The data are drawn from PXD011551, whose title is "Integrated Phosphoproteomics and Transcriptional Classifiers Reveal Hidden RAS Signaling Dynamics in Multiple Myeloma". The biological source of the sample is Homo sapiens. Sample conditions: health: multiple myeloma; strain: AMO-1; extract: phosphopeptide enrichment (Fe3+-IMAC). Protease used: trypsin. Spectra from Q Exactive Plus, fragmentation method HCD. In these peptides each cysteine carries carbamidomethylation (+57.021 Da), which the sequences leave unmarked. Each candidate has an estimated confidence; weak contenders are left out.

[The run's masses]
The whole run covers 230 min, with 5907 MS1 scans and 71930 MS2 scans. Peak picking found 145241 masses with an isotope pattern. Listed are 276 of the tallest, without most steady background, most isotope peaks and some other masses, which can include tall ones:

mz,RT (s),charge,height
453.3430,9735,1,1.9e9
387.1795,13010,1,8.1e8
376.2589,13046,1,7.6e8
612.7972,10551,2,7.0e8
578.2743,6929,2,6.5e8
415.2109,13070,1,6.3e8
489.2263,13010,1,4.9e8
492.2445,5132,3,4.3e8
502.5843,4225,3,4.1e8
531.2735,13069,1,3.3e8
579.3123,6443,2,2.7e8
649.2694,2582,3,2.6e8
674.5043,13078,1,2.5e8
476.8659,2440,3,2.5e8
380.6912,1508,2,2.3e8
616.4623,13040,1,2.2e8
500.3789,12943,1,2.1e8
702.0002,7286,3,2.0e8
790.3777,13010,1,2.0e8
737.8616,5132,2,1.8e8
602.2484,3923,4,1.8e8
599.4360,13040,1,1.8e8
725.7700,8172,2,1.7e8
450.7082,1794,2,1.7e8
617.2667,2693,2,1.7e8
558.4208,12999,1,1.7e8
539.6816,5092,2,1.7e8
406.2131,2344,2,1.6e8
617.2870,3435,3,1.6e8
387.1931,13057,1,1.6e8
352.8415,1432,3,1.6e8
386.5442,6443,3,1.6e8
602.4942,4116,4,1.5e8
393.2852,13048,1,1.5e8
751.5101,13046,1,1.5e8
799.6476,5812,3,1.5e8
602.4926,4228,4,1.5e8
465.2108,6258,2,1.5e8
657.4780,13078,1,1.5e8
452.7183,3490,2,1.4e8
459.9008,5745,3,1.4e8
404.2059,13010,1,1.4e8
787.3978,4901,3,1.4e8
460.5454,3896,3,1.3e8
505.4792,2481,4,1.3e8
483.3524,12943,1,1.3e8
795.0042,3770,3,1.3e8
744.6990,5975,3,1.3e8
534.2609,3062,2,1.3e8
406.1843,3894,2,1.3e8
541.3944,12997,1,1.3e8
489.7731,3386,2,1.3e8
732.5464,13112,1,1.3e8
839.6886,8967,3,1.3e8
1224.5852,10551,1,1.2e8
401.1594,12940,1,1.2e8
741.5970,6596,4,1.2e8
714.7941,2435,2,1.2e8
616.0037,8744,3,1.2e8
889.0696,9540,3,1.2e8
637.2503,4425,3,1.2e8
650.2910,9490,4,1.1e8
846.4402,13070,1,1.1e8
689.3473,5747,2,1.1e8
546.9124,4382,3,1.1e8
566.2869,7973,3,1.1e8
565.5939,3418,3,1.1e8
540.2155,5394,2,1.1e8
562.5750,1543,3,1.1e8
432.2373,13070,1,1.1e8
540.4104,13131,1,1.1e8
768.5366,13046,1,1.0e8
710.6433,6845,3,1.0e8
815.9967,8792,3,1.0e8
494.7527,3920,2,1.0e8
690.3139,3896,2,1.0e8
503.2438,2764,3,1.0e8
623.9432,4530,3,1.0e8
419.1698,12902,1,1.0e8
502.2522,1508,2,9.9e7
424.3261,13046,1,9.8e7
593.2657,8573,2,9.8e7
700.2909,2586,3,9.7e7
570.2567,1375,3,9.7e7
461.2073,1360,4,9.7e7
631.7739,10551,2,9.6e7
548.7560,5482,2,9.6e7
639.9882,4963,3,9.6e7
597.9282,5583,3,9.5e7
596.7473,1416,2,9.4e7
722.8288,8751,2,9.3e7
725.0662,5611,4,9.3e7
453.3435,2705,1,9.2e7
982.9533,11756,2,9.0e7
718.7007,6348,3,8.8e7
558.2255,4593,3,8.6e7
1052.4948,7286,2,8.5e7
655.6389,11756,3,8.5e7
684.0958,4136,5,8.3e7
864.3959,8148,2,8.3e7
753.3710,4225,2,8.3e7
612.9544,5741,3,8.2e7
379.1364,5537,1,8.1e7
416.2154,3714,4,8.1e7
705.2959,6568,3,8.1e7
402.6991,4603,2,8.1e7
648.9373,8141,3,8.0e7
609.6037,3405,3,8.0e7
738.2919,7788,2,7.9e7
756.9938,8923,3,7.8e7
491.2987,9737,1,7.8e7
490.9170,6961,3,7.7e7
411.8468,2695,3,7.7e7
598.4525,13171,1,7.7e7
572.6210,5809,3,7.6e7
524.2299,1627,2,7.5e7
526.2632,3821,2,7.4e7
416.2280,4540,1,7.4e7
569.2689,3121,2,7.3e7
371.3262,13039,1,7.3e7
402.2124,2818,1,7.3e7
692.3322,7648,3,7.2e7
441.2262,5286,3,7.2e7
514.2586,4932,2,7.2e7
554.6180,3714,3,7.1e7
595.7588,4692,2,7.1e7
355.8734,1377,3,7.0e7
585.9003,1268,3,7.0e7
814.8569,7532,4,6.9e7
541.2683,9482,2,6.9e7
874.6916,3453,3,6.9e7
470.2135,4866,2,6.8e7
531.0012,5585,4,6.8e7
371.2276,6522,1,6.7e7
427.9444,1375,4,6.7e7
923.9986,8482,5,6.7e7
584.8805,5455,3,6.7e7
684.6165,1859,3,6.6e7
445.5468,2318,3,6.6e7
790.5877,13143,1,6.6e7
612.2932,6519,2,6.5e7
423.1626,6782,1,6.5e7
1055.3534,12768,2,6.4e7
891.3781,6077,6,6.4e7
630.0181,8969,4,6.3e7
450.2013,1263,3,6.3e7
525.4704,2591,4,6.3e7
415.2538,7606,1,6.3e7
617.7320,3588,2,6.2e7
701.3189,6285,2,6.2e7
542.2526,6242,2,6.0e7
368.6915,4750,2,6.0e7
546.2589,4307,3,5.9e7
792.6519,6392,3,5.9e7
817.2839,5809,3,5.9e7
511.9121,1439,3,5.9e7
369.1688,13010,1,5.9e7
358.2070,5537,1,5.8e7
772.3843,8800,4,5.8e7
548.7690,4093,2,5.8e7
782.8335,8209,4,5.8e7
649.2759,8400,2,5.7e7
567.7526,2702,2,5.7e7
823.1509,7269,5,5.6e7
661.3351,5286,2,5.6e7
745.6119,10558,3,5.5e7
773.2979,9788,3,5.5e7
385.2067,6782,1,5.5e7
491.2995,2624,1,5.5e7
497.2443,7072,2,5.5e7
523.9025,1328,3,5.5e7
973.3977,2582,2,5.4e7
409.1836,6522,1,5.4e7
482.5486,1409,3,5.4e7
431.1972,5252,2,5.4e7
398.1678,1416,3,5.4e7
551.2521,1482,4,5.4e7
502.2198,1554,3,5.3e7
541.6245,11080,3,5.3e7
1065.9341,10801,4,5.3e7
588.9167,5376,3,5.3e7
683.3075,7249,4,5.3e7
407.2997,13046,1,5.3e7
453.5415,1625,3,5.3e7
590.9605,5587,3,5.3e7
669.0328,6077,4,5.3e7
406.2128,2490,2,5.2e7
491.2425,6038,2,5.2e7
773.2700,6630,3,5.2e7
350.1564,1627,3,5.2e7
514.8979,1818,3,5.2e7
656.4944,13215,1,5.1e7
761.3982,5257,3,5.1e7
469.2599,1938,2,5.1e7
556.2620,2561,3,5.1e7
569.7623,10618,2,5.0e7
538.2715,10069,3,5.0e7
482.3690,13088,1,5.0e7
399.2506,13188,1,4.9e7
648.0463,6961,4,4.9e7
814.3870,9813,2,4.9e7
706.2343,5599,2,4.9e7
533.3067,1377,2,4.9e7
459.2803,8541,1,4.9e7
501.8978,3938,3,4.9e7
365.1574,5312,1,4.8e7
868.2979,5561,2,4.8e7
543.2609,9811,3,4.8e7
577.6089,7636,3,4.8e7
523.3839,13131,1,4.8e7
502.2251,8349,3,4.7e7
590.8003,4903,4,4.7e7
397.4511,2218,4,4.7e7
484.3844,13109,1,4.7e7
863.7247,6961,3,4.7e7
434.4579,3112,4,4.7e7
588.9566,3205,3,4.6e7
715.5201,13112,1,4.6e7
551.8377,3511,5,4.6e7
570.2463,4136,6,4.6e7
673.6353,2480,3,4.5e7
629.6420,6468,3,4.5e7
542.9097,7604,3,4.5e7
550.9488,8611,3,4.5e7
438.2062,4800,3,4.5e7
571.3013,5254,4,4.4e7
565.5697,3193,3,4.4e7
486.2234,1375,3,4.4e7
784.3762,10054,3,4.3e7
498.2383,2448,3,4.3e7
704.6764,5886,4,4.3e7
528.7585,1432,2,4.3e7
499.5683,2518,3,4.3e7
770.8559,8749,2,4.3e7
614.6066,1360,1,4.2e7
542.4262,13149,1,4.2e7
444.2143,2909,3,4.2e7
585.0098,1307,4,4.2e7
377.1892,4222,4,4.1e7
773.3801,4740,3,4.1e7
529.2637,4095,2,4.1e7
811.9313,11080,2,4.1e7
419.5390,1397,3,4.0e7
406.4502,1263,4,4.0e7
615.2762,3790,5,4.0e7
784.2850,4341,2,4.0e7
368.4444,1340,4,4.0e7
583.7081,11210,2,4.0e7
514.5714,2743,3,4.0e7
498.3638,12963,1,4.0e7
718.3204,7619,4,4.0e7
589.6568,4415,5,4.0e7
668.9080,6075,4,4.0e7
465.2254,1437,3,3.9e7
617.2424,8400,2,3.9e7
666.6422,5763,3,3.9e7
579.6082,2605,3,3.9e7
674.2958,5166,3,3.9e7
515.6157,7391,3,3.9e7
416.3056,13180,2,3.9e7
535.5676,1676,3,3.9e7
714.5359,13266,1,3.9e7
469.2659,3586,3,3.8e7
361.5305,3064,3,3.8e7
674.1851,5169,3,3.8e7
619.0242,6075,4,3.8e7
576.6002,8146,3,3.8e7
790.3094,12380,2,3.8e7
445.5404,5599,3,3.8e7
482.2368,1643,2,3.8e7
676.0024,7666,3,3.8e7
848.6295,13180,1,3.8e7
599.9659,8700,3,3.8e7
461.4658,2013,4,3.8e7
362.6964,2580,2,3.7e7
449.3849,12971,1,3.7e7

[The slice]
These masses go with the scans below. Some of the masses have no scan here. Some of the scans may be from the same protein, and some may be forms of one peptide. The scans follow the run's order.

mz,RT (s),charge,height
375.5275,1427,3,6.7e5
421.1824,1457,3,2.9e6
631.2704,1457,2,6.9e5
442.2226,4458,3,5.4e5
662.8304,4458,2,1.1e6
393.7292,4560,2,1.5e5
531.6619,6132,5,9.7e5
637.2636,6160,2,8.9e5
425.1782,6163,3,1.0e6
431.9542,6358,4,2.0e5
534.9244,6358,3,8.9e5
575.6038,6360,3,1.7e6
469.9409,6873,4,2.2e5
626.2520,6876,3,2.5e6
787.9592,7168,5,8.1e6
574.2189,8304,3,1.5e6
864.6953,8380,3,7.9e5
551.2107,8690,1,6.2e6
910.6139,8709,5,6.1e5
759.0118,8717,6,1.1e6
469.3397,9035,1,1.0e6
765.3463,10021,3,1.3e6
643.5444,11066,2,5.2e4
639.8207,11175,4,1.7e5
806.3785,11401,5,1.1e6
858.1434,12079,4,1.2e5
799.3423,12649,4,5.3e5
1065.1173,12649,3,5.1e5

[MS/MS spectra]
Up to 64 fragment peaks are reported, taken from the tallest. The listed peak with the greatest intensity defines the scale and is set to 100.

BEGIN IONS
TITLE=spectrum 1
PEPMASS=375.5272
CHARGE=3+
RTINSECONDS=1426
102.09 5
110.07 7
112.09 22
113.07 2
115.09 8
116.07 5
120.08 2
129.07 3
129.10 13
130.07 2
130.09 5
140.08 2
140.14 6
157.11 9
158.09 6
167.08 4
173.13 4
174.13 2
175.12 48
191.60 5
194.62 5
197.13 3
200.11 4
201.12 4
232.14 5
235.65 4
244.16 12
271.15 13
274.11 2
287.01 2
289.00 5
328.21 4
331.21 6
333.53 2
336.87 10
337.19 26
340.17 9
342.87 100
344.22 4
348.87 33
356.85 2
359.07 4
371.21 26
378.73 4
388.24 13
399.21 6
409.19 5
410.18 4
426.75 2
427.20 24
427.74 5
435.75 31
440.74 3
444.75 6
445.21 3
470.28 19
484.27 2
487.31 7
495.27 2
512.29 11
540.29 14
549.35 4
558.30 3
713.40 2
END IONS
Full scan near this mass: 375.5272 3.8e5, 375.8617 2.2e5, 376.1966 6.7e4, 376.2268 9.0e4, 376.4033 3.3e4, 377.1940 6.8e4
Call: RNS(+79.97)SIVGRR, 0.95
What each peak is:
| m/z | ion |
|---|---|
| 342.87 | p-H3PO4 3+ |
| 175.12 | y_1 |
| 435.75 | y_8-H3PO4 2+ |
| 371.21 | y_3-NH3 |
| 112.09 | imm(R-NH3) |
| 470.28 | y_4-NH3 |
| 540.29 | b_5-H3PO4 |
| 271.15 | b_2 |
| 388.24 | y_3 |
| 244.16 | y_4 2+ |
| 157.11 | y_1-H2O |
| 340.17 | b_3-H3PO4 |
| 487.31 | y_4 |
| 158.09 | y_1-NH3 |
| 194.62 | y_3 2+ |
| 173.13 | int SI-CO |
| 235.65 | y_4-NH3 2+ |
| 344.22 | y_6 2+ |
| 378.73 | y_7-H3PO4 2+ |
| 201.12 | int SI |
| 426.75 | b_8-H3PO4 2+ |

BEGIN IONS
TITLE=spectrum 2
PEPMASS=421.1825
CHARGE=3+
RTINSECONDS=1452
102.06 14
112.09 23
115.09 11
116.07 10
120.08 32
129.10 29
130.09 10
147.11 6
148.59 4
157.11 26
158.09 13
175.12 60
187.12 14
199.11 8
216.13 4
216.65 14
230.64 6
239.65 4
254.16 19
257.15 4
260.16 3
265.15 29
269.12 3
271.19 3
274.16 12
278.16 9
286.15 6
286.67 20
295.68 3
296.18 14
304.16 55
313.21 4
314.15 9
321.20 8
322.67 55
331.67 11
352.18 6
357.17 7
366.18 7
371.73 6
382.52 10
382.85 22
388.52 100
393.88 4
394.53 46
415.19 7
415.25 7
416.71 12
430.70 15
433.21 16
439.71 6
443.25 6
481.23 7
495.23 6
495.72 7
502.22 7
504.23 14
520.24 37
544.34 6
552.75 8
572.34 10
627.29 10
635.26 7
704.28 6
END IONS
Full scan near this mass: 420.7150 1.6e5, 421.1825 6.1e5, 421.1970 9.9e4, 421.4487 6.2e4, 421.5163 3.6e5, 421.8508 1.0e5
Call: RRFS(+79.97)DSEER, 0.99
What each peak is:
| m/z | ion |
|---|---|
| 388.52 | p-H3PO4 3+ |
| 175.12 | y_1 |
| 304.16 | y_2 |
| 322.67 | b_5-H3PO4 2+ |
| 520.24 | y_4 |
| 120.08 | imm(F) |
| 265.15 | b_4-H3PO4 2+ |
| 157.11 | b_2 2+ |
| 112.09 | imm(R-NH3) |
| 433.21 | y_3 |
| 430.70 | b_7-H3PO4 2+ |
| 102.06 | imm(E) |
| 504.23 | y_8-H3PO4 2+ |
| 296.18 | b_2-NH3 |
| 158.09 | y_1-NH3 |
| 502.22 | y_4-H2O |
| 366.18 | b_6-H3PO4 2+ |
| 635.26 | y_5 |
| 415.19 | y_3-H2O |
| 286.15 | y_2-H2O |
| 443.25 | b_3-NH3 |
| 495.23 | b_8-H3PO4 2+ |
| 704.28 | y_6-H3PO4 |
| 230.64 | b_3 2+ |
| 313.21 | b_2 |
| 148.59 | b_2-NH3 2+ |

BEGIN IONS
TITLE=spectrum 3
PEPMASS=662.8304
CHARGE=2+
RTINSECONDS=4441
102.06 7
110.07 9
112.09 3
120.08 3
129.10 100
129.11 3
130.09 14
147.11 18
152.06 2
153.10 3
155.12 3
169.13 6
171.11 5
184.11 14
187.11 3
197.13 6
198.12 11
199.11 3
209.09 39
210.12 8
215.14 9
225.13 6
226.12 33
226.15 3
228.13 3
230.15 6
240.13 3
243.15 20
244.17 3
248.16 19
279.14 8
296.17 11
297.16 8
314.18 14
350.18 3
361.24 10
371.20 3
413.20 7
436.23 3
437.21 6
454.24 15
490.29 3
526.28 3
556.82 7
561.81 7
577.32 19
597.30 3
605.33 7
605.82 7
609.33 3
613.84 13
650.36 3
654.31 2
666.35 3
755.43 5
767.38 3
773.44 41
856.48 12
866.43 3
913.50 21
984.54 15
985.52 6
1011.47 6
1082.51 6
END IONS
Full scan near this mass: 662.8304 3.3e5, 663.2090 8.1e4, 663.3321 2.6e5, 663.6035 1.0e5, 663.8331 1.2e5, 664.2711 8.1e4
Call: NKAGT(+79.97)PVSELTK, 0.99
What each peak is:
| m/z | ion |
|---|---|
| 129.10 | y_1-H2O |
| 773.44 | y_7 |
| 226.12 | b_2-NH3 |
| 913.50 | y_9-H3PO4 |
| 243.15 | b_2 |
| 248.16 | y_2 |
| 577.32 | y_5 |
| 147.11 | y_1 |
| 984.54 | y_10-H3PO4 |
| 454.24 | b_5-H3PO4 |
| 130.09 | y_1-NH3 |
| 314.18 | b_3 |
| 613.84 | p-H3PO4 2+ |
| 856.48 | y_8-H3PO4 |
| 296.17 | b_3-H2O |
| 361.24 | y_3 |
| 215.14 | int LT |
| 297.16 | b_3-NH3 |
| 413.20 | int PVSE |
| 102.06 | imm(E) |
| 556.82 | y_11-H3PO4 2+ |
| 230.15 | y_2-H2O |
| 225.13 | b_2-H2O |
| 197.13 | int PV |
| 169.13 | int PV-CO |
| 1011.47 | y_9 |
| 1082.51 | y_10 |
| 755.43 | y_7-H2O |
| 526.28 | int PVSEL |
| 490.29 | y_4 |
| 371.20 | b_4 |
| 187.11 | int VS |
| 866.43 | b_9-H3PO4 |
| 650.36 | b_7-H3PO4 |
| 597.30 | y_11-NH3 2+ |
| 654.31 | p-NH3 2+ |

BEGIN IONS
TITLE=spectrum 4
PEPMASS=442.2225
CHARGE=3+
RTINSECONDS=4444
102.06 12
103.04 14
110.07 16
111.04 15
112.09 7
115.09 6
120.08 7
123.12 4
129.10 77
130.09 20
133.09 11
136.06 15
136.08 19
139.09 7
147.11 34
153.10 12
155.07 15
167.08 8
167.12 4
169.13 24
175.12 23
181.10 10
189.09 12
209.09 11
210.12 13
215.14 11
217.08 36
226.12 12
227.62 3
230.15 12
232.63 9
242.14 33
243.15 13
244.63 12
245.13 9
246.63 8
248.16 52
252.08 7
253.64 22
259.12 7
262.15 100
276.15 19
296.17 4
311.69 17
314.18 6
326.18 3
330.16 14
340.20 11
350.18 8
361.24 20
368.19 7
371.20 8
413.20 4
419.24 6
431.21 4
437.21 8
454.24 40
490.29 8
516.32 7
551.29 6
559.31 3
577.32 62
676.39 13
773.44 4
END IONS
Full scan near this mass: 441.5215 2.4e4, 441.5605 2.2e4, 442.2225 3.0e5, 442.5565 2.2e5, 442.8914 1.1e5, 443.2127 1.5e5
The same neutral mass as scan 3, in a different charge state and at about the same time. Recurring here: that scan's b_3, b_4, y_1, y_2, y_3, y_4, y_5 and y_7.
Call: NKAGT(+79.97)PVSELTK, 0.99
What each peak is:
| m/z | ion |
|---|---|
| 129.10 | y_1-H2O |
| 577.32 | y_5 |
| 248.16 | y_2 |
| 454.24 | b_5-H3PO4 |
| 147.11 | y_1 |
| 361.24 | y_3 |
| 130.09 | y_1-NH3 |
| 276.15 | b_6-H3PO4 2+ |
| 330.16 | int SEL |
| 243.15 | b_2 |
| 676.39 | y_6 |
| 230.15 | y_2-H2O |
| 102.06 | imm(E) |
| 226.12 | b_2-NH3 |
| 490.29 | y_4 |
| 371.20 | b_4 |
| 551.29 | b_6-H3PO4 |
| 314.18 | b_3 |
| 413.20 | int PVSE |
| 431.21 | int SELT |
| 773.44 | y_7 |
| 296.17 | b_3-H2O |
| 559.31 | y_5-H2O |
| 227.62 | b_5-H3PO4 2+ |

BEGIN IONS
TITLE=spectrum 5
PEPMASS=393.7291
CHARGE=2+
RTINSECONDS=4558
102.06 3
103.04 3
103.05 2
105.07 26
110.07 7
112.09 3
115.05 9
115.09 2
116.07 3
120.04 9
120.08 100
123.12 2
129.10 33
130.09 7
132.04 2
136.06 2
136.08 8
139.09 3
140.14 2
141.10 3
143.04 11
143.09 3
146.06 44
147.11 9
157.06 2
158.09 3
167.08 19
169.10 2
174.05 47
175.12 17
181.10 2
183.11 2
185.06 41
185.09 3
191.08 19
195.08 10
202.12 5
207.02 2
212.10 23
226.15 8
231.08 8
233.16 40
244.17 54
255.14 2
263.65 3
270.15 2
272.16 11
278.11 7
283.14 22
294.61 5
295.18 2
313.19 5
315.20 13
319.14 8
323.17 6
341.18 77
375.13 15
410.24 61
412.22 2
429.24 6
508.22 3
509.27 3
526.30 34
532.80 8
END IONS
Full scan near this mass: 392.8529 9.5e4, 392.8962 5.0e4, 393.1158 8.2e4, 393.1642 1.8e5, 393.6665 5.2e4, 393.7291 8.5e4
Call: FLPNAPK, 0.99
What each peak is:
| m/z | ion |
|---|---|
| 120.08 | imm(F) |
| 244.17 | y_2 |
| 233.16 | a_2 |
| 526.30 | y_5 |
| 129.10 | y_1-H2O |
| 283.14 | int PNA |
| 315.20 | y_3 |
| 147.11 | y_1 |
| 226.15 | y_2-H2O |
| 130.09 | y_1-NH3 |
| 429.24 | y_4 |
| 263.65 | y_5 2+ |
| 509.27 | y_5-NH3 |
| 412.22 | y_4-NH3 |

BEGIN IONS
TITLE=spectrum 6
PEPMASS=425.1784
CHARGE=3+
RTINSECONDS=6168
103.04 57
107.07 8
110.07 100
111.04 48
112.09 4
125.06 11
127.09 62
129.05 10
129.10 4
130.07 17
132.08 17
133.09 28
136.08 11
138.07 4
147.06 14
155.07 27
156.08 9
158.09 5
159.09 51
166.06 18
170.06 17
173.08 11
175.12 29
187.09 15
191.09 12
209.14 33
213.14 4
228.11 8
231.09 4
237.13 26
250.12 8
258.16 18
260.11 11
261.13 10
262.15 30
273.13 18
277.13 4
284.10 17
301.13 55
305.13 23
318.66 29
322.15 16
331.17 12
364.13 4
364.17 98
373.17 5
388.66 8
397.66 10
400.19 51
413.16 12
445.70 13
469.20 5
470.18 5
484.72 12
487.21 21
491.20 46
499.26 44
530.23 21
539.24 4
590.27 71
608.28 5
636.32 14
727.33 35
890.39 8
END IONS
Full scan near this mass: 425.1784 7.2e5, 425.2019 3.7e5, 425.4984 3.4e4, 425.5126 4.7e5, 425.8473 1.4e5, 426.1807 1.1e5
Call: VWYHVCS(+79.97)SR, 0.90
What each peak is:
| m/z | ion |
|---|---|
| 110.07 | imm(H) |
| 364.17 | y_6-H3PO4 2+ |
| 590.27 | y_5-H3PO4 |
| 159.09 | imm(W) |
| 400.19 | int YHV |
| 491.20 | y_4-H3PO4 |
| 727.33 | y_6-H3PO4 |
| 262.15 | y_2 |
| 175.12 | y_1 |
| 487.21 | int WYH |
| 258.16 | a_2 |
| 445.70 | y_7-H3PO4 2+ |
| 413.16 | y_6 2+ |
| 331.17 | y_3-H3PO4 |
| 136.08 | imm(Y) |
| 890.39 | y_7-H3PO4 |
| 158.09 | y_1-NH3 |
| 112.09 | imm(R-NH3) |

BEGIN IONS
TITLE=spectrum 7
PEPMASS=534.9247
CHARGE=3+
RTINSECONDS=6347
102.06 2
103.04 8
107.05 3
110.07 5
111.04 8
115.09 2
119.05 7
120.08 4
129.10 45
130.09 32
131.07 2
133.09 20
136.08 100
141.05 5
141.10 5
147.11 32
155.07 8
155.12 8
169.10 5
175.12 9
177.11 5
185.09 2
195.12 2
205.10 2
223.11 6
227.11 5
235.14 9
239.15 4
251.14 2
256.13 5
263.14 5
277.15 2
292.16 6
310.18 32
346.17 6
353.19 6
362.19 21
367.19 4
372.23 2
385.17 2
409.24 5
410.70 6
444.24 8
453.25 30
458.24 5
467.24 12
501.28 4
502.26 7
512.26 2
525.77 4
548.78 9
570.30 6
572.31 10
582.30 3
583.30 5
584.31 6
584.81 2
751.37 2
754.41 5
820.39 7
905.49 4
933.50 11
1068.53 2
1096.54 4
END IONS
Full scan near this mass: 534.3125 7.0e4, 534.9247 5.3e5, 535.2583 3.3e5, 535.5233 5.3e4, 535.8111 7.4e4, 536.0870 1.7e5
Call: SRKESYS(+79.97)IYVYK, 0.90 / SRKES(+79.97)YSIYVYK, 0.10
The doubt is over which residue is modified.
What each peak is, taking the likeliest candidate:
| m/z | ion |
|---|---|
| 136.08 | imm(Y) |
| 129.10 | y_1-H2O |
| 147.11 | y_1 |
| 130.09 | y_1-NH3 |
| 310.18 | y_2 |
| 467.24 | b_8-H3PO4 2+ |
| 572.31 | y_4 |
| 548.78 | b_9-H3PO4 2+ |
| 235.14 | int YV-CO |
| 820.39 | b_7-H3PO4 |
| 502.26 | p-H3PO4 3+ |
| 570.30 | b_5-H2O |
| 410.70 | b_7-H3PO4 2+ |
| 292.16 | y_2-H2O |
| 754.41 | y_6-H3PO4 |
| 227.11 | b_2-NH3 |
| 263.14 | int YV |
| 409.24 | y_3 |
| 367.19 | b_6-H2O 2+ |
| 501.28 | b_4 |
| 1096.54 | b_9-H3PO4 |
| 251.14 | b_4 2+ |
| 372.23 | b_3 |
| 751.37 | b_6 |
| 102.06 | imm(E) |

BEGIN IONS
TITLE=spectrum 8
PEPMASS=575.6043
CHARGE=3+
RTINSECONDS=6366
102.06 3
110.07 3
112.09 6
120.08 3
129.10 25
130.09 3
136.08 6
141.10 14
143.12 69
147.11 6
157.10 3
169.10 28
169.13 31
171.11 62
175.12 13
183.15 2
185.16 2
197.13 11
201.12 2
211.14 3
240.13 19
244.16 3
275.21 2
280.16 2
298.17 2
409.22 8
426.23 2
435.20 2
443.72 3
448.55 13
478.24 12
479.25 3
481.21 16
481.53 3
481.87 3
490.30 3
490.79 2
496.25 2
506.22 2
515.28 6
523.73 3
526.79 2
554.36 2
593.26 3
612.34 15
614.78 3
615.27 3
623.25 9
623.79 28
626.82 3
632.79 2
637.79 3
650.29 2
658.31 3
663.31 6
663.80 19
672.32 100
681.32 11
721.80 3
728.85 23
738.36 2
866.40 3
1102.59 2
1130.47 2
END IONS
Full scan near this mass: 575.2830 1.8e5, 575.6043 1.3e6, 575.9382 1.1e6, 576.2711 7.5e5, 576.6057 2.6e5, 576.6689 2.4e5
Call: AVLPVTCHRDS(+79.97)FSR, 0.85
What each peak is:
| m/z | ion |
|---|---|
| 672.32 | y_11-H3PO4 2+ |
| 143.12 | a_2 |
| 171.11 | b_2 |
| 169.13 | int PV-CO |
| 623.79 | y_10-H3PO4 2+ |
| 728.85 | y_12-H3PO4 2+ |
| 481.21 | y_11 3+ |
| 175.12 | y_1 |
| 478.24 | y_4-H3PO4 |
| 197.13 | int PV |
| 623.25 | y_9 2+ |
| 409.22 | y_3 |
| 112.09 | imm(R-NH3) |
| 443.72 | y_7-H3PO4 2+ |
| 110.07 | imm(H) |
| 523.73 | y_8-H3PO4 2+ |
| 593.26 | y_5-H3PO4 |
| 120.08 | imm(F) |
| 211.14 | int LP |
| 201.12 | int VT |
| 183.15 | int LP-CO |

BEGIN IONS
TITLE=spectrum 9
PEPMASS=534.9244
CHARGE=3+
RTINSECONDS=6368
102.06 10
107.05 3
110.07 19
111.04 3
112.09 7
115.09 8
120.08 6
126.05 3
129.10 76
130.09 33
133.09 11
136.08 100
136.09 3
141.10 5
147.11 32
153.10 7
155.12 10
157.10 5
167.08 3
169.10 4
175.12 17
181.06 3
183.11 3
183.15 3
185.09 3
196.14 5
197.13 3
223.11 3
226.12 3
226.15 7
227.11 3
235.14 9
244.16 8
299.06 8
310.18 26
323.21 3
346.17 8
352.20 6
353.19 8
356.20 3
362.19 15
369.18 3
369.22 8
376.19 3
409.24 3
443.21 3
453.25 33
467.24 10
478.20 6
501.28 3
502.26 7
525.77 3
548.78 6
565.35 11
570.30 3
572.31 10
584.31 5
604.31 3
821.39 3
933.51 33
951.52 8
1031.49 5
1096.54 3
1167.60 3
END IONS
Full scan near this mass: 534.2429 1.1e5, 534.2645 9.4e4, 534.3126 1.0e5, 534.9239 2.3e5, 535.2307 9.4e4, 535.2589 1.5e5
The same precursor as scan 7 and at about the same time. The peaks in common include scan 7's b_4, y_1, y_2, y_3 and y_4.
Call: SRKESYS(+79.97)IYVYK, 0.80 / SRKES(+79.97)YSIYVYK, 0.20
The doubt is over which residue is modified.
What each peak is, taking the likeliest candidate:
| m/z | ion |
|---|---|
| 136.08 | imm(Y) |
| 129.10 | y_1-H2O |
| 130.09 | y_1-NH3 |
| 147.11 | y_1 |
| 310.18 | y_2 |
| 467.24 | b_8-H3PO4 2+ |
| 102.06 | imm(E) |
| 572.31 | y_4 |
| 502.26 | p-H3PO4 3+ |
| 112.09 | imm(R-NH3) |
| 548.78 | b_9-H3PO4 2+ |
| 501.28 | b_4 |
| 570.30 | b_5-H2O |
| 227.11 | b_2-NH3 |
| 409.24 | y_3 |
| 1096.54 | b_9-H3PO4 |
| 376.19 | b_6 2+ |

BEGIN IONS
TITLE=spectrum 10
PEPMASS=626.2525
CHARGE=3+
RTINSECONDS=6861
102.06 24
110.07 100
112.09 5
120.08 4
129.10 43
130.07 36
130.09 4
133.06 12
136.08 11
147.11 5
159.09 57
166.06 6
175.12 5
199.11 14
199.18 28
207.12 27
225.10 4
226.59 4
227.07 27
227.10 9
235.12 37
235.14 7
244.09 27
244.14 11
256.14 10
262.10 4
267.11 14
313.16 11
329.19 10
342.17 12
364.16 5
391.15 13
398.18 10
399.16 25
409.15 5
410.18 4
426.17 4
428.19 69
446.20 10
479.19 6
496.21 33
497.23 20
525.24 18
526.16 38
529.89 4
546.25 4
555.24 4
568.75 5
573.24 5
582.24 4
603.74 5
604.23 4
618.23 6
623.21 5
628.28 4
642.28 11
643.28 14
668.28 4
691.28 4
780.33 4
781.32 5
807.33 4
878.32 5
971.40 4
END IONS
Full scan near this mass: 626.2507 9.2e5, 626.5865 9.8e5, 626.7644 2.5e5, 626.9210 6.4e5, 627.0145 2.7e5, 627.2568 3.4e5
Call: RSS(+79.97)DPWSNSHFPHEN, 0.90 / RS(+79.97)SDPWSNSHFPHEN, 0.05
The doubt is over which residue is modified.
What each peak is, taking the likeliest candidate:
| m/z | ion |
|---|---|
| 110.07 | imm(H) |
| 428.19 | b_4-H3PO4 |
| 159.09 | imm(W) |
| 526.16 | b_4 |
| 235.12 | int PH |
| 496.21 | y_4 |
| 207.12 | int PH-CO |
| 244.09 | y_2-H2O |
| 399.16 | y_3 |
| 102.06 | imm(E) |
| 525.24 | b_5-H3PO4 |
| 643.28 | y_5 |
| 267.11 | int HE |
| 133.06 | y_1 |
| 313.16 | b_3-H3PO4 |
| 244.14 | b_2 |
| 642.28 | b_11-H3PO4 2+ |
| 479.19 | y_4-NH3 |
| 623.21 | b_5 |
| 568.75 | b_10-H3PO4 2+ |
| 112.09 | imm(R-NH3) |
| 878.32 | b_7-H2O |
| 364.16 | int PHE |
| 120.08 | imm(F) |
| 780.33 | y_6 |
| 262.10 | y_2 |
| 225.10 | int SH |
| 691.28 | b_11 2+ |

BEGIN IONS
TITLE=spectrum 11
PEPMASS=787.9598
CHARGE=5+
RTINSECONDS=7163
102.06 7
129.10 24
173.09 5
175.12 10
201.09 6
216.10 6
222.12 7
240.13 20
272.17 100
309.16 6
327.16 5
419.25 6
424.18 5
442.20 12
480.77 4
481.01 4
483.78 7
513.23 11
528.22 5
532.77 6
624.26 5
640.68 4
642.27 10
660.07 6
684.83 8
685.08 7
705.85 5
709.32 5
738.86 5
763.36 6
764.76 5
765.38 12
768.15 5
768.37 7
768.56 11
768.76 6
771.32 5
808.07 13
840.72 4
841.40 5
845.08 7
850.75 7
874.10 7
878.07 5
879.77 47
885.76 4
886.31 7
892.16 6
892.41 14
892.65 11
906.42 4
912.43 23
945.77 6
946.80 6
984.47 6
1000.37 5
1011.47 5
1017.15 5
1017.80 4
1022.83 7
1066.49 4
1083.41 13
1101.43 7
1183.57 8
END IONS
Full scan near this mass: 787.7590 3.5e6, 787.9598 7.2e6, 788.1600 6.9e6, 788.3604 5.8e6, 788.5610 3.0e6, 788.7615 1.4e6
Call: no peptide assigned

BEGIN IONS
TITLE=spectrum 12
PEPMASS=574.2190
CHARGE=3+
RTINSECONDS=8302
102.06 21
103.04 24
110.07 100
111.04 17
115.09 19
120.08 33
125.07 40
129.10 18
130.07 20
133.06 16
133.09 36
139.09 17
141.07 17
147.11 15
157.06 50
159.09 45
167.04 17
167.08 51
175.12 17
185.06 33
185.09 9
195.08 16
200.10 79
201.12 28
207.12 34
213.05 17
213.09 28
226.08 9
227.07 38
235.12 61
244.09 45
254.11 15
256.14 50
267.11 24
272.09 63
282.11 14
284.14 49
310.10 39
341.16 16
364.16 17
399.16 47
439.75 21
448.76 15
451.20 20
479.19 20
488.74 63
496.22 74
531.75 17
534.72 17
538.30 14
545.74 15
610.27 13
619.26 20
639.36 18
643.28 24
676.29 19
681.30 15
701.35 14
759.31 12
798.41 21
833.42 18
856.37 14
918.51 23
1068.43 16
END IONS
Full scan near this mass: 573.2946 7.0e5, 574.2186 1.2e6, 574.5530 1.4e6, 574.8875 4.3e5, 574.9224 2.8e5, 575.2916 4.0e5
Against scan 10, this peptide measures about 156.10 Da lighter. Shared peaks include scan 10's y_1, y_3, y_4 and y_5.
Call: SS(+79.97)DPWSNSHFPHEN, 0.55 / S(+79.97)SDPWSNSHFPHEN, 0.40
The doubt is over which residue is modified.
What each peak is, taking the likeliest candidate:
| m/z | ion |
|---|---|
| 110.07 | imm(H) |
| 496.22 | y_4 |
| 272.09 | b_3-H3PO4 |
| 157.06 | b_2-H3PO4 |
| 399.16 | y_3 |
| 159.09 | imm(W) |
| 244.09 | y_2-H2O |
| 120.08 | imm(F) |
| 643.28 | y_5 |
| 102.06 | imm(E) |
| 619.26 | y_10-NH3 2+ |
| 479.19 | y_4-NH3 |
| 451.20 | y_11 3+ |
| 676.29 | y_11 2+ |
| 534.72 | y_9 2+ |
| 1068.43 | y_9 |
| 133.06 | y_1 |

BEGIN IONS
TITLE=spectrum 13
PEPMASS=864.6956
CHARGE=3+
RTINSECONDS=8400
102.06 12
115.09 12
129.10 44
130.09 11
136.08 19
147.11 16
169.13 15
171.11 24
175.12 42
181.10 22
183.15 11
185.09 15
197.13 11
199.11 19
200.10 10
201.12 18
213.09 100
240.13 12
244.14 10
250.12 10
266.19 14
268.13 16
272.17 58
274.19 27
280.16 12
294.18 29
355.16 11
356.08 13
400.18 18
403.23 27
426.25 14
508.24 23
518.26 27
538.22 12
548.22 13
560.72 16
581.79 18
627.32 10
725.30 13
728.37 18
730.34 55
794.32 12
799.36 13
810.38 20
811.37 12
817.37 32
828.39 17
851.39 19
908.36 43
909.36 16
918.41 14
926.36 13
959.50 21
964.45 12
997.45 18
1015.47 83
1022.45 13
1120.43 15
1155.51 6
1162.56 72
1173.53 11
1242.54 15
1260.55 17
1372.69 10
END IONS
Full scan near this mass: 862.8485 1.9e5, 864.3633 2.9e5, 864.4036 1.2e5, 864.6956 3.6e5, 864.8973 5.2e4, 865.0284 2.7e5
Call: SRS(+79.97)LSNS(+79.97)NPDISGTPTSPDDEVR at M+1, 0.70 / SRSLS(+79.97)NS(+79.97)NPDISGTPTSPDDEVR at M+1, 0.15 / S(+79.97)RSLSNS(+79.97)NPDISGTPTSPDDEVR at M+1, 0.05 / SRS(+79.97)LSNSNPDIS(+79.97)GTPTSPDDEVR at M+1, 0.05
The doubt is over which residue is modified.
What each peak is, taking the likeliest candidate:
| m/z | ion |
|---|---|
| 213.09 | int PD |
| 1015.47 | y_9 |
| 730.34 | y_6 |
| 908.36 | b_8-H3PO4 |
| 175.12 | y_1 |
| 817.37 | y_7 |
| 518.26 | y_4 |
| 274.19 | y_2 |
| 403.23 | y_3 |
| 171.11 | int TP-CO |
| 508.24 | y_9 2+ |
| 181.10 | int TP-H2O |
| 199.11 | int TP |
| 400.18 | y_7-H2O 2+ |
| 201.12 | int LS |
| 997.45 | y_9-H2O |
| 560.72 | b_10-H3PO4 2+ |
| 185.09 | int SP |
| 1120.43 | b_10-H3PO4 |
| 426.25 | b_4-H3PO4 |
| 918.41 | y_8 |
| 799.36 | y_7-H2O |
| 725.30 | b_6 |
| 102.06 | imm(E) |
| 794.32 | b_7-H3PO4 |
| 1173.53 | y_11 |
| 627.32 | b_6-H3PO4 |
| 244.14 | b_2 |

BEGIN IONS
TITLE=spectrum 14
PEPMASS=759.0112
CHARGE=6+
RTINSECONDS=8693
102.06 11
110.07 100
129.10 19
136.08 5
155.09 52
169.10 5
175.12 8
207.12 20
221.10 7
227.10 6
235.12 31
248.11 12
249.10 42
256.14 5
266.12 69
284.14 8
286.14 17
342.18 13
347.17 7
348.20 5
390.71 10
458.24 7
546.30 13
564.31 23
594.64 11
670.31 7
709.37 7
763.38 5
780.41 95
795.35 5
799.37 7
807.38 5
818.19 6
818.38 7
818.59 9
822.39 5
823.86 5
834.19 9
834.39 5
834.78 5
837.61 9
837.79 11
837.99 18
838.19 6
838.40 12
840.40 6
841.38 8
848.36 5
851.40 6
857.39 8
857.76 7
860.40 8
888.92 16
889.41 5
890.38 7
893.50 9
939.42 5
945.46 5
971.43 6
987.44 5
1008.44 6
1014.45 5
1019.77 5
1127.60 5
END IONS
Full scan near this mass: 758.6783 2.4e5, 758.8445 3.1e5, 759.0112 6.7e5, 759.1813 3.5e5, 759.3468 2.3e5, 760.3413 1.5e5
Call: HQPWQS(+79.97)PERPLSRLS(+79.97)PERSSDSESNEN(+0.98)EPHLPHGVSQR at M+1, 0.15 / HQPWQS(+79.97)PERPLSRLS(+79.97)PERSSDSESNENEPHLPHGVSQR at M+2, 0.15 / HQPWQS(+79.97)PERPLSRLS(+79.97)PERSSDSESN(+0.98)ENEPHLPHGVSQR at M+1, 0.10
Deamidation and a 13C precursor both add about 1 Da.
What each peak is, taking the likeliest candidate:
| m/z | ion |
|---|---|
| 110.07 | imm(H) |
| 780.41 | y_7 |
| 266.12 | b_2 |
| 249.10 | b_2-NH3 |
| 235.12 | int PH |
| 564.31 | y_10 2+ |
| 207.12 | int PH-CO |
| 546.30 | y_5 |
| 342.18 | y_6 2+ |
| 248.11 | b_2-H2O |
| 102.06 | imm(E) |
| 390.71 | y_7 2+ |
| 893.50 | y_8 |
| 175.12 | y_1 |
| 284.14 | int PW |
| 799.37 | y_14-NH3 2+ |
| 851.40 | y_15 2+ |
| 1008.44 | y_18-NH3 2+ |
| 840.40 | b_13 2+ |
| 227.10 | int PE |
| 971.43 | b_15-H2O 2+ |
| 1127.60 | y_10 |
| 763.38 | y_7-NH3 |
| 348.20 | int PHL |
| 256.14 | int PW-CO |

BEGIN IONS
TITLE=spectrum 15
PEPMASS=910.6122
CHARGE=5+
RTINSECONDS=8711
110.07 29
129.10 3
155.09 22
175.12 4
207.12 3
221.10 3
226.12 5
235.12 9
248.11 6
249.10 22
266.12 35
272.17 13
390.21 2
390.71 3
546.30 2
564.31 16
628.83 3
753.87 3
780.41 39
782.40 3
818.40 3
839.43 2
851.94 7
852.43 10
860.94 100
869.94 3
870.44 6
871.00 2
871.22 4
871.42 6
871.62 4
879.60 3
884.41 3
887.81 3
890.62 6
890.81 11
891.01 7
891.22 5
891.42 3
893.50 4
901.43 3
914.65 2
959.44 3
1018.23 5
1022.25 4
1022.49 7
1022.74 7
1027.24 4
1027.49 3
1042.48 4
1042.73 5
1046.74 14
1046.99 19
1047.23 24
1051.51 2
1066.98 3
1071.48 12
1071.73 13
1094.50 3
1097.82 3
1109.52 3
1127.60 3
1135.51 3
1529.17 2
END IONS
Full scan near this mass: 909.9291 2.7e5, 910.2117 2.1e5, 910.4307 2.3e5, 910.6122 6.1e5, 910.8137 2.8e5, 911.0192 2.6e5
Call: HQPWQS(+79.97)PERPLSRLS(+79.97)PERSSDSESNENEPHLPHGVSQR at M+2, 0.15 / HQPWQS(+79.97)PERPLSRLSPERSS(+79.97)DSESNENEPHLPHGVSQR at M+2, 0.05 / HQPWQS(+79.97)PERPLSRLSPERS(+79.97)SDSESNENEPHLPHGVSQR at M+2, 0.05 / HQPWQS(+79.97)PERPLSRLSPERSSDSES(+79.97)NENEPHLPHGVSQR at M+2, 0.05
The doubt is over which residue is modified.
What each peak is, taking the likeliest candidate:
| m/z | ion |
|---|---|
| 780.41 | y_7 |
| 266.12 | b_2 |
| 110.07 | imm(H) |
| 249.10 | b_2-NH3 |
| 564.31 | y_10 2+ |
| 890.81 | p-H3PO4 5+ isotope |
| 891.01 | p-H3PO4 5+ 2nd isotope |
| 890.62 | p-H3PO4 5+ |
| 248.11 | b_2-H2O |
| 891.22 | p-H3PO4 5+ 3rd isotope |
| 175.12 | y_1 |
| 893.50 | y_8 |
| 390.71 | y_7 2+ |
| 628.83 | y_11 2+ |
| 1127.60 | y_10 |
| 1094.50 | y_20-H2O 2+ |
| 390.21 | y_3 |
| 546.30 | y_5 |

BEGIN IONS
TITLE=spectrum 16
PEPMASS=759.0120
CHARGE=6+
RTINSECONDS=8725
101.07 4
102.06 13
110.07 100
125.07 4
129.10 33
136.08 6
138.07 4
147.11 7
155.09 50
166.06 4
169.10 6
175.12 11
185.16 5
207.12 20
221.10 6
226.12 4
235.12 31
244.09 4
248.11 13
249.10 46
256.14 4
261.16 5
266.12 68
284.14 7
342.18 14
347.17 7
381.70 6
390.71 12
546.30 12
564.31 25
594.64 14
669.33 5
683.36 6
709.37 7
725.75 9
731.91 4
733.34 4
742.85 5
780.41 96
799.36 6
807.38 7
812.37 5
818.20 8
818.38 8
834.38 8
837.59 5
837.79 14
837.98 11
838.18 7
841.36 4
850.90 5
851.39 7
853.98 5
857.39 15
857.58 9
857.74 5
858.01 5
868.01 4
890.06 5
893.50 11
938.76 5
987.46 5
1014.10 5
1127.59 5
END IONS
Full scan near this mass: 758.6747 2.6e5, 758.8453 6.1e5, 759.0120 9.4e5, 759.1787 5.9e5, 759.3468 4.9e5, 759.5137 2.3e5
Call: HQPWQS(+79.97)PERPLSRLS(+79.97)PERSSDSESNENEPHLPHGVSQR at M+2, 0.25 / HQPWQS(+79.97)PERPLS(+79.97)RLSPERSSDSESNENEPHLPHGVSQR at M+2, 0.05 / HQPWQS(+79.97)PERPLSRLSPERSS(+79.97)DSESNENEPHLPHGVSQR at M+2, 0.05 / HQPWQS(+79.97)PERPLSRLSPERS(+79.97)SDSESNENEPHLPHGVSQR at M+2, 0.05
The doubt is over which residue is modified.
What each peak is, taking the likeliest candidate:
| m/z | ion |
|---|---|
| 110.07 | imm(H) |
| 780.41 | y_7 |
| 266.12 | b_2 |
| 249.10 | b_2-NH3 |
| 235.12 | int PH |
| 564.31 | y_10 2+ |
| 207.12 | int PH-CO |
| 342.18 | y_6 2+ |
| 248.11 | b_2-H2O |
| 102.06 | imm(E) |
| 390.71 | y_7 2+ |
| 546.30 | y_5 |
| 175.12 | y_1 |
| 893.50 | y_8 |
| 284.14 | int PW |
| 381.70 | y_7-H2O 2+ |
| 683.36 | y_6 |
| 850.90 | y_15 2+ |
| 244.09 | int NE |
| 256.14 | int PW-CO |
| 101.07 | imm(Q) |
| 226.12 | int QP |

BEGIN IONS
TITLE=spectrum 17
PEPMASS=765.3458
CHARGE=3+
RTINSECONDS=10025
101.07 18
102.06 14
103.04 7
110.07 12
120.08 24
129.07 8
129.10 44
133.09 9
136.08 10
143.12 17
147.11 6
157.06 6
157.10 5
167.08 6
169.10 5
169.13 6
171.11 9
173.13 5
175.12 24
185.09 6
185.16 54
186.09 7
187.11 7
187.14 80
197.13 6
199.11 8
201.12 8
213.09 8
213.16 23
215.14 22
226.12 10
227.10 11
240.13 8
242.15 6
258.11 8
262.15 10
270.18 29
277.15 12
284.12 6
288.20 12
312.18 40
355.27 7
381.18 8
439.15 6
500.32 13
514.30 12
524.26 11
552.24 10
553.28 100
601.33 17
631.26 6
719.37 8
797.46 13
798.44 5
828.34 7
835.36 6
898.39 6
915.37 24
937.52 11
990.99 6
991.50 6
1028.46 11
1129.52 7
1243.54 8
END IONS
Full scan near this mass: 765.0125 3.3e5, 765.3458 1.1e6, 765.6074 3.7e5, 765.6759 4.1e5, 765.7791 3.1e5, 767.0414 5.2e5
Call: IVGISS(+79.97)EGNLNTLSCDPGHSR at M+1, 0.45 / IVGIS(+79.97)SEGNLNTLSCDPGHSR at M+1, 0.35 / IVGIS(+79.97)SEGN(+0.98)LNTLSCDPGHSR, 0.15
What each peak is, taking the likeliest candidate:
| m/z | ion |
|---|---|
| 553.28 | y_5 |
| 185.16 | a_2 |
| 270.18 | b_3 |
| 175.12 | y_1 |
| 915.37 | y_8 |
| 213.16 | b_2 |
| 102.06 | imm(E) |
| 277.15 | y_5 2+ |
| 110.07 | imm(H) |
| 1028.46 | y_9 |
| 262.15 | y_2 |
| 1243.54 | y_11 |
| 828.34 | y_7 |

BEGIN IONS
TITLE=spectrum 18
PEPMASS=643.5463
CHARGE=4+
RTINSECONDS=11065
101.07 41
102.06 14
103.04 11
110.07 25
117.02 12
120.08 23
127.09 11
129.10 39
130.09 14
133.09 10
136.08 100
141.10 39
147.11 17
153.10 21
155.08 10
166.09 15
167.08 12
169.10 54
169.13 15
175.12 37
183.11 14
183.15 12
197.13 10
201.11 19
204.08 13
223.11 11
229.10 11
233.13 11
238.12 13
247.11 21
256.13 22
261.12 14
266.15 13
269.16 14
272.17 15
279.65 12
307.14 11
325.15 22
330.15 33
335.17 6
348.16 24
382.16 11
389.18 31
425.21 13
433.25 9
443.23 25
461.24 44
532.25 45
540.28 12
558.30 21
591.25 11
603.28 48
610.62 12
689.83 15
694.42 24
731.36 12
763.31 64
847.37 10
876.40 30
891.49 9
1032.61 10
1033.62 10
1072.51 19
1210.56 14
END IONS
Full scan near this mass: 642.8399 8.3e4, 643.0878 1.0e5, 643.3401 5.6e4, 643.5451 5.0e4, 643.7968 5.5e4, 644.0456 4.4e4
Call: VM(+15.99)TIPYQPMPASS(+79.97)PVICAGGQDR, 0.65 / VM(+15.99)TIPYQPMPAS(+79.97)SPVICAGGQDR, 0.20
The doubt is over which residue is modified.
What each peak is, taking the likeliest candidate:
| m/z | ion |
|---|---|
| 136.08 | imm(Y) |
| 763.31 | y_7 |
| 169.10 | int PA |
| 603.28 | y_6 |
| 532.25 | y_5 |
| 461.24 | b_4 |
| 101.07 | imm(Q) |
| 141.10 | int PA-CO |
| 175.12 | y_1 |
| 330.15 | b_3-H2O |
| 389.18 | int PYQ |
| 876.40 | y_8 |
| 443.23 | b_4-H2O |
| 348.16 | b_3 |
| 256.13 | int PAS |
| 558.30 | b_5 |
| 247.11 | b_2 |
| 1072.51 | y_10 |
| 169.13 | int PV-CO |
| 261.12 | int PY |
| 183.11 | b_2-CH4SO |
| 238.12 | y_4 2+ |
| 540.28 | b_5-H2O |
| 229.10 | b_2-H2O |
| 382.16 | y_7 2+ |
| 233.13 | int PY-CO |
| 197.13 | int PV |
| 433.25 | a_4 |

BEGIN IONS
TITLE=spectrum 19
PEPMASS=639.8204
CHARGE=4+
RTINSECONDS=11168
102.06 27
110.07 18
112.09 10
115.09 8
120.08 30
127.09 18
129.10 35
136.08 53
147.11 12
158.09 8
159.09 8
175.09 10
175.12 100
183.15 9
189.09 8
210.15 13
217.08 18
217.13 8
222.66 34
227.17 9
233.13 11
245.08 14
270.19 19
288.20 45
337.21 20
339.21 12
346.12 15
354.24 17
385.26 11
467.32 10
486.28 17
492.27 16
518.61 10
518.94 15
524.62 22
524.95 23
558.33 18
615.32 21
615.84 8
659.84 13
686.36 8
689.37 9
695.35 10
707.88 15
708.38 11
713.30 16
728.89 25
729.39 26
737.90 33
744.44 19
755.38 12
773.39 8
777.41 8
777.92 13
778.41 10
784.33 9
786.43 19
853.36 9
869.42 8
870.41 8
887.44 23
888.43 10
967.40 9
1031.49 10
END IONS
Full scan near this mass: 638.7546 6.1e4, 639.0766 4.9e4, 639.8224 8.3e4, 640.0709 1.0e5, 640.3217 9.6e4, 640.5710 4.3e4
Call: RLS(+79.97)FEASNPPFDVGRPFDLRR, 0.98
What each peak is:
| m/z | ion |
|---|---|
| 175.12 | y_1 |
| 222.66 | y_3 2+ |
| 737.90 | y_12 2+ |
| 120.08 | imm(F) |
| 102.06 | imm(E) |
| 729.39 | y_12-NH3 2+ |
| 728.89 | y_12-H2O 2+ |
| 887.44 | b_8-H3PO4 |
| 524.95 | y_13 3+ isotope |
| 524.62 | y_13 3+ |
| 615.32 | y_16 3+ |
| 270.19 | b_2 |
| 786.43 | y_13 2+ |
| 558.33 | y_9 2+ |
| 127.09 | b_2-NH3 2+ |
| 486.28 | b_4-H3PO4 |
| 492.27 | y_12 3+ |
| 713.30 | b_5 |
| 777.92 | y_13-NH3 2+ |
| 339.21 | b_3-H3PO4 |
| 112.09 | imm(R-NH3) |
| 689.37 | y_11 2+ |
| 784.33 | b_6 |
| 967.40 | b_8-H2O |
| 853.36 | b_7-H2O |
| 686.36 | b_6-H3PO4 |
| 777.41 | y_13-H2O 2+ |
| 773.39 | b_7-H3PO4 |
| 615.84 | y_10 2+ |
| 158.09 | y_1-NH3 |

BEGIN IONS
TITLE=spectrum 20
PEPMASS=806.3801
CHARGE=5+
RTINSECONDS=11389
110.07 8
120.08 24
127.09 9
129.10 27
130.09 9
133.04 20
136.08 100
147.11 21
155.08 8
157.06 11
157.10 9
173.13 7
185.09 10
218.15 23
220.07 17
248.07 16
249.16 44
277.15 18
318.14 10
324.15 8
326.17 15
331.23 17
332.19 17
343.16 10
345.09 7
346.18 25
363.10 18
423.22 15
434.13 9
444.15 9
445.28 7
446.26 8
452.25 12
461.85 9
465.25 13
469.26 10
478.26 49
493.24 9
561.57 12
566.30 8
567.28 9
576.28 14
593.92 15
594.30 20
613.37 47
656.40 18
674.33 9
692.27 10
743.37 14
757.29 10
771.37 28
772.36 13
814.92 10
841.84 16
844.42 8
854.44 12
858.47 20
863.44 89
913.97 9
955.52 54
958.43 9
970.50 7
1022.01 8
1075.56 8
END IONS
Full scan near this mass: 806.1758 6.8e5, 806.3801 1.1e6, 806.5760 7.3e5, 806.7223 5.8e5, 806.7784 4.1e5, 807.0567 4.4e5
Call: CSDAAGYPHATHDLEGPPLDAYSIQGQHTIS(+79.97)PLDLAK at M+2, 0.75 / CSDAAGYPHATHDLEGPPLDAYSIQGQHT(+79.97)ISPLDLAK at M+2, 0.10
The doubt is over which residue is modified.
What each peak is, taking the likeliest candidate:
| m/z | ion |
|---|---|
| 136.08 | imm(Y) |
| 129.10 | y_1-H2O |
| 218.15 | y_2 |
| 147.11 | y_1 |
| 133.04 | a_1 |
| 656.40 | y_6 |
| 363.10 | b_3 |
| 331.23 | y_3 |
| 220.07 | a_2 |
| 248.07 | b_2 |
| 841.84 | b_16 2+ |
| 423.22 | int PPLD |
| 326.17 | int PLD |
| 593.92 | b_17 3+ |
| 561.57 | b_16 3+ |
| 318.14 | int GYP |
| 692.27 | b_13 2+ |
| 130.09 | y_1-NH3 |
| 461.85 | b_13 3+ |
| 434.13 | b_4 |
| 844.42 | y_15 2+ |
| 446.26 | y_4 |
| 110.07 | imm(H) |
| 345.09 | b_3-H2O |

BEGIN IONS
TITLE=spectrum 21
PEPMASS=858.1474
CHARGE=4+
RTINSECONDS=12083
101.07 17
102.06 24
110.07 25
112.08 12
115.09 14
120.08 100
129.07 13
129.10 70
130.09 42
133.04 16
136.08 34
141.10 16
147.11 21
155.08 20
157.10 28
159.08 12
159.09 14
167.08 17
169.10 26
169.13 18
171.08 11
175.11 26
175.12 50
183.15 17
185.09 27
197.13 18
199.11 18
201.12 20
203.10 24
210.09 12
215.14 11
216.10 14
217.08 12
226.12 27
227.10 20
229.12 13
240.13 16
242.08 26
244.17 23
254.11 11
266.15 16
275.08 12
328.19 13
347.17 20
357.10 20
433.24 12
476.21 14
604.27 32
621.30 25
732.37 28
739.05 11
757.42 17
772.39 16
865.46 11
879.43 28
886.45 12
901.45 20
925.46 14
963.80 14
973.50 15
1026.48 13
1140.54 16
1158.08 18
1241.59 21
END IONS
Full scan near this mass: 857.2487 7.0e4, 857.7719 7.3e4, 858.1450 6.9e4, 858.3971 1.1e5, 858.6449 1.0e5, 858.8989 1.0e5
Call: TTS(+79.97)GDDACNLTSFRPATLTVTNFFKQEGDR, 0.55 / TT(+79.97)SGDDACNLTSFRPATLTVTNFFKQEGDR, 0.10 / TTSGDDACNLTS(+79.97)FRPATLTVTNFFKQEGDR, 0.10 / T(+79.97)TSGDDACNLTSFRPATLTVTNFFKQEGDR, 0.05
The doubt is over which residue is modified.
What each peak is, taking the likeliest candidate:
| m/z | ion |
|---|---|
| 120.08 | imm(F) |
| 175.12 | y_1 |
| 604.27 | y_5 |
| 732.37 | y_6 |
| 879.43 | y_7 |
| 185.09 | b_2-H2O |
| 175.11 | a_2 |
| 621.30 | y_10 2+ |
| 203.10 | b_2 |
| 102.06 | imm(E) |
| 1241.59 | y_10 |
| 901.45 | y_23 3+ |
| 347.17 | y_3 |
| 1158.08 | y_20 2+ |
| 101.07 | imm(Q) |
| 1140.54 | y_9 |
| 772.39 | y_20 3+ |
| 133.04 | imm(C(cam)) |
| 476.21 | y_4 |
| 1026.48 | y_8 |

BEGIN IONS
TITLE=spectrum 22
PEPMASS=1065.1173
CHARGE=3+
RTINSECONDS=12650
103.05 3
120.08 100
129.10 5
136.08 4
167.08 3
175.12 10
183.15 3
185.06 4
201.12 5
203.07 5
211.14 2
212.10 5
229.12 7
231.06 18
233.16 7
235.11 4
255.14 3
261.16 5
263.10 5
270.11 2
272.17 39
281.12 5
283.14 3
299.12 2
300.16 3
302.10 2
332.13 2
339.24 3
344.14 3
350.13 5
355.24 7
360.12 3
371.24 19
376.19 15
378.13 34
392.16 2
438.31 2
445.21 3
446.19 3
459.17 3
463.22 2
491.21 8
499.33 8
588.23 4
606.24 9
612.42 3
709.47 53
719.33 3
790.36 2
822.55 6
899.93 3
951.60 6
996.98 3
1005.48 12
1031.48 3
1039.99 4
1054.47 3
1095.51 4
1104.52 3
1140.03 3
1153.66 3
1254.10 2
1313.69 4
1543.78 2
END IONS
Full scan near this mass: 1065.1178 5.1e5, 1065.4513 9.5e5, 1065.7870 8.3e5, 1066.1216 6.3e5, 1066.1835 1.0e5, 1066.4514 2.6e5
Call: DDFLDLAES(+79.97)PNAS(+79.97)DTECSDEIPLKVPR, 0.90 / DDFLDLAES(+79.97)PNASDT(+79.97)ECSDEIPLKVPR, 0.05
The doubt is over which residue is modified.
What each peak is, taking the likeliest candidate:
| m/z | ion |
|---|---|
| 120.08 | imm(F) |
| 709.47 | y_6 |
| 272.17 | y_2 |
| 378.13 | b_3 |
| 371.24 | y_3 |
| 231.06 | b_2 |
| 376.19 | int DFL |
| 1005.48 | y_18-H3PO4 2+ |
| 175.12 | y_1 |
| 606.24 | b_5 |
| 491.21 | b_4 |
| 499.33 | y_4 |
| 355.24 | y_6 2+ |
| 229.12 | int LD |
| 233.16 | int FL-CO |
| 822.55 | y_7 |
| 951.60 | y_8 |
| 350.13 | a_3 |
| 201.12 | int LD-CO |
| 203.07 | a_2 |
| 263.10 | int DF |
| 212.10 | int PN |
| 261.16 | int FL |
| 1313.69 | y_11 |
| 588.23 | b_5-H2O |
| 235.11 | int DF-CO |
| 183.15 | int IP-CO |
| 1153.66 | y_10 |
| 283.14 | int PNA |
| 719.33 | b_6 |
| 339.24 | int PLK |
| 612.42 | y_5 |
| 899.93 | y_16-H3PO4 2+ |
| 255.14 | y_2-NH3 |
| 300.16 | int DLA |
| 360.12 | b_3-H2O |
| 1054.47 | y_18 2+ |
| 211.14 | int IP |
| 438.31 | int PLKV |
| 1543.78 | y_13 |
| 463.22 | a_4 |
| 790.36 | b_7 |

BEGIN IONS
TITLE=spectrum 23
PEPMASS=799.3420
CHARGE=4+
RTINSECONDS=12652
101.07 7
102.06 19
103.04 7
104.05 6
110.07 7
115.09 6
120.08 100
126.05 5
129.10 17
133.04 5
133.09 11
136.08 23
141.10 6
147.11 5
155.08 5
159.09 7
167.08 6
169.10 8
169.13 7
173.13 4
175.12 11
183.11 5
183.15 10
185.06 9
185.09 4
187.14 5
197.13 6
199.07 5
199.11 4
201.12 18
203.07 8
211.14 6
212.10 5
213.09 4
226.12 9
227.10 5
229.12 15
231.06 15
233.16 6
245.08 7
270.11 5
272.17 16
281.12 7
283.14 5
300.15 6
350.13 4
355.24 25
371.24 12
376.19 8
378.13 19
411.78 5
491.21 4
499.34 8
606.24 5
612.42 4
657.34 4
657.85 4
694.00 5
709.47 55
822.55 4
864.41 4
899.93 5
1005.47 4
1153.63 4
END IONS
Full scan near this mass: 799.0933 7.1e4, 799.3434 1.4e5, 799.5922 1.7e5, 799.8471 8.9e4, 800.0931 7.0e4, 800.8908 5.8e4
Call: DDFLDLAES(+79.97)PNAS(+79.97)DTECSDEIPLKVPR at M+1, 0.70 / DDFLDLAES(+79.97)PNASDT(+79.97)ECSDEIPLKVPR at M+1, 0.25
The doubt is over which residue is modified.
What each peak is, taking the likeliest candidate:
| m/z | ion |
|---|---|
| 120.08 | imm(F) |
| 709.47 | y_6 |
| 355.24 | y_6 2+ |
| 378.13 | b_3 |
| 102.06 | imm(E) |
| 201.12 | int LD-CO |
| 272.17 | y_2 |
| 231.06 | b_2 |
| 229.12 | int LD |
| 371.24 | y_3 |
| 175.12 | y_1 |
| 183.15 | int IP-CO |
| 499.34 | y_4 |
| 376.19 | int DFL |
| 203.07 | a_2 |
| 245.08 | int DE |
| 169.13 | int VP-CO |
| 197.13 | int VP |
| 211.14 | int IP |
| 300.15 | int DLA |
| 133.04 | imm(C(cam)) |
| 899.93 | y_16-H3PO4 2+ |
| 212.10 | int PN |
| 606.24 | b_5 |
| 283.14 | int PNA |
| 411.78 | y_7 2+ |
| 491.21 | b_4 |
| 612.42 | y_5 |
| 657.85 | y_11 2+ isotope |
| 657.34 | y_11 2+ |
| 1005.47 | y_18-H3PO4 2+ |
| 864.41 | y_15-H3PO4 2+ |
| 350.13 | a_3 |
| 822.55 | y_7 |

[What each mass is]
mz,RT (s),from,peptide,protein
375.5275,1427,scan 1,RNS(+79.97)SIVGRR,DOCK7
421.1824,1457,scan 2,RRFS(+79.97)DSEER,N4BP1
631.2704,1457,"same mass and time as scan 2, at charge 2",RRFS(+79.97)DSEER,N4BP1
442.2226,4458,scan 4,NKAGT(+79.97)PVSELTK,N4BP1
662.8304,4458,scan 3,NKAGT(+79.97)PVSELTK,N4BP1
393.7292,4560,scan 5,FLPNAPK,DDX1
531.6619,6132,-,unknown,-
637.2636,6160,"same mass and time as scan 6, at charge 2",VWYHVCS(+79.97)SR,DDX1
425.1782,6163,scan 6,VWYHVCS(+79.97)SR,DDX1
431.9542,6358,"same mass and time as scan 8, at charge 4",AVLPVTCHRDS(+79.97)FSR,DOCK7
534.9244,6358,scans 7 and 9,SRKESYS(+79.97)IYVYK (site uncertain),H2BC11 (or a close relative)
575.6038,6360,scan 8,AVLPVTCHRDS(+79.97)FSR,DOCK7
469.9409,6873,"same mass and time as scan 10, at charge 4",RSS(+79.97)DPWSNSHFPHEN (site uncertain),TMEM131
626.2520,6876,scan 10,RSS(+79.97)DPWSNSHFPHEN (site uncertain),TMEM131
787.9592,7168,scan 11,unknown,-
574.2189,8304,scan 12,SS(+79.97)DPWSNSHFPHEN (site uncertain),TMEM131
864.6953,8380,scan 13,SRS(+79.97)LSNS(+79.97)NPDISGTPTSPDDEVR at M+1 (site uncertain),DOCK7
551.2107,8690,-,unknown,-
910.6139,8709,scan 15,HQPWQS(+79.97)PERPLSRLS(+79.97)PERSSDSESNENEPHLPHGVSQR at M+2 (only a guess),"ELAC2, if the peptide is right"
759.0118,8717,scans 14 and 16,HQPWQS(+79.97)PERPLSRLS(+79.97)PERSSDSESNENEPHLPHGVSQR at M+2 (only a guess),"ELAC2, if the peptide is right"
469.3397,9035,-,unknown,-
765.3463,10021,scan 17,IVGISS(+79.97)EGNLNTLSCDPGHSR at M+1 (modification uncertain),TMEM131
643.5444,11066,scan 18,VM(+15.99)TIPYQPMPASS(+79.97)PVICAGGQDR (site uncertain),PCBP1
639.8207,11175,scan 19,RLS(+79.97)FEASNPPFDVGRPFDLRR,TMEM131
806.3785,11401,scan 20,CSDAAGYPHATHDLEGPPLDAYSIQGQHTIS(+79.97)PLDLAK at M+2 (site uncertain),PCBP1
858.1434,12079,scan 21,TTS(+79.97)GDDACNLTSFRPATLTVTNFFKQEGDR (uncertain),"DOCK7, if the peptide is right"
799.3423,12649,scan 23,DDFLDLAES(+79.97)PNAS(+79.97)DTECSDEIPLKVPR at M+1 (site uncertain),GRAMD4
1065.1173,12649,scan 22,DDFLDLAES(+79.97)PNAS(+79.97)DTECSDEIPLKVPR (site uncertain),GRAMD4

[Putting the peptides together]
- Scans 1, 8 and 13: 3 peptides of Dedicator of cytokinesis protein 7 (DOCK7, Q96N67). These scans cover residues 437-445, 894-916 and 2119-2132 of its 2140 residues. Scan 21 may belong here too.
- Scans 2, 3 and 4: 2 peptides of NEDD4-binding protein 1 (N4BP1, O75113). These scans cover residues 238-249 and 285-293 of its 896 residues.
- Scans 5 and 6: 2 peptides of ATP-dependent RNA helicase DDX1 (DDX1, Q92499). These scans cover residues 282-288 and 626-634 of its 740 residues.
- Scans 10, 12, 17 and 19: 4 peptides of Transmembrane protein 131 (TMEM131, Q92545). These scans cover residues 1153-1194 and 1869-1883 of its 1883 residues.
- Scans 18 and 20: 2 peptides of Poly(rC)-binding protein 1 (PCBP1, Q15365). These scans cover residues 178-237 of its 356 residues.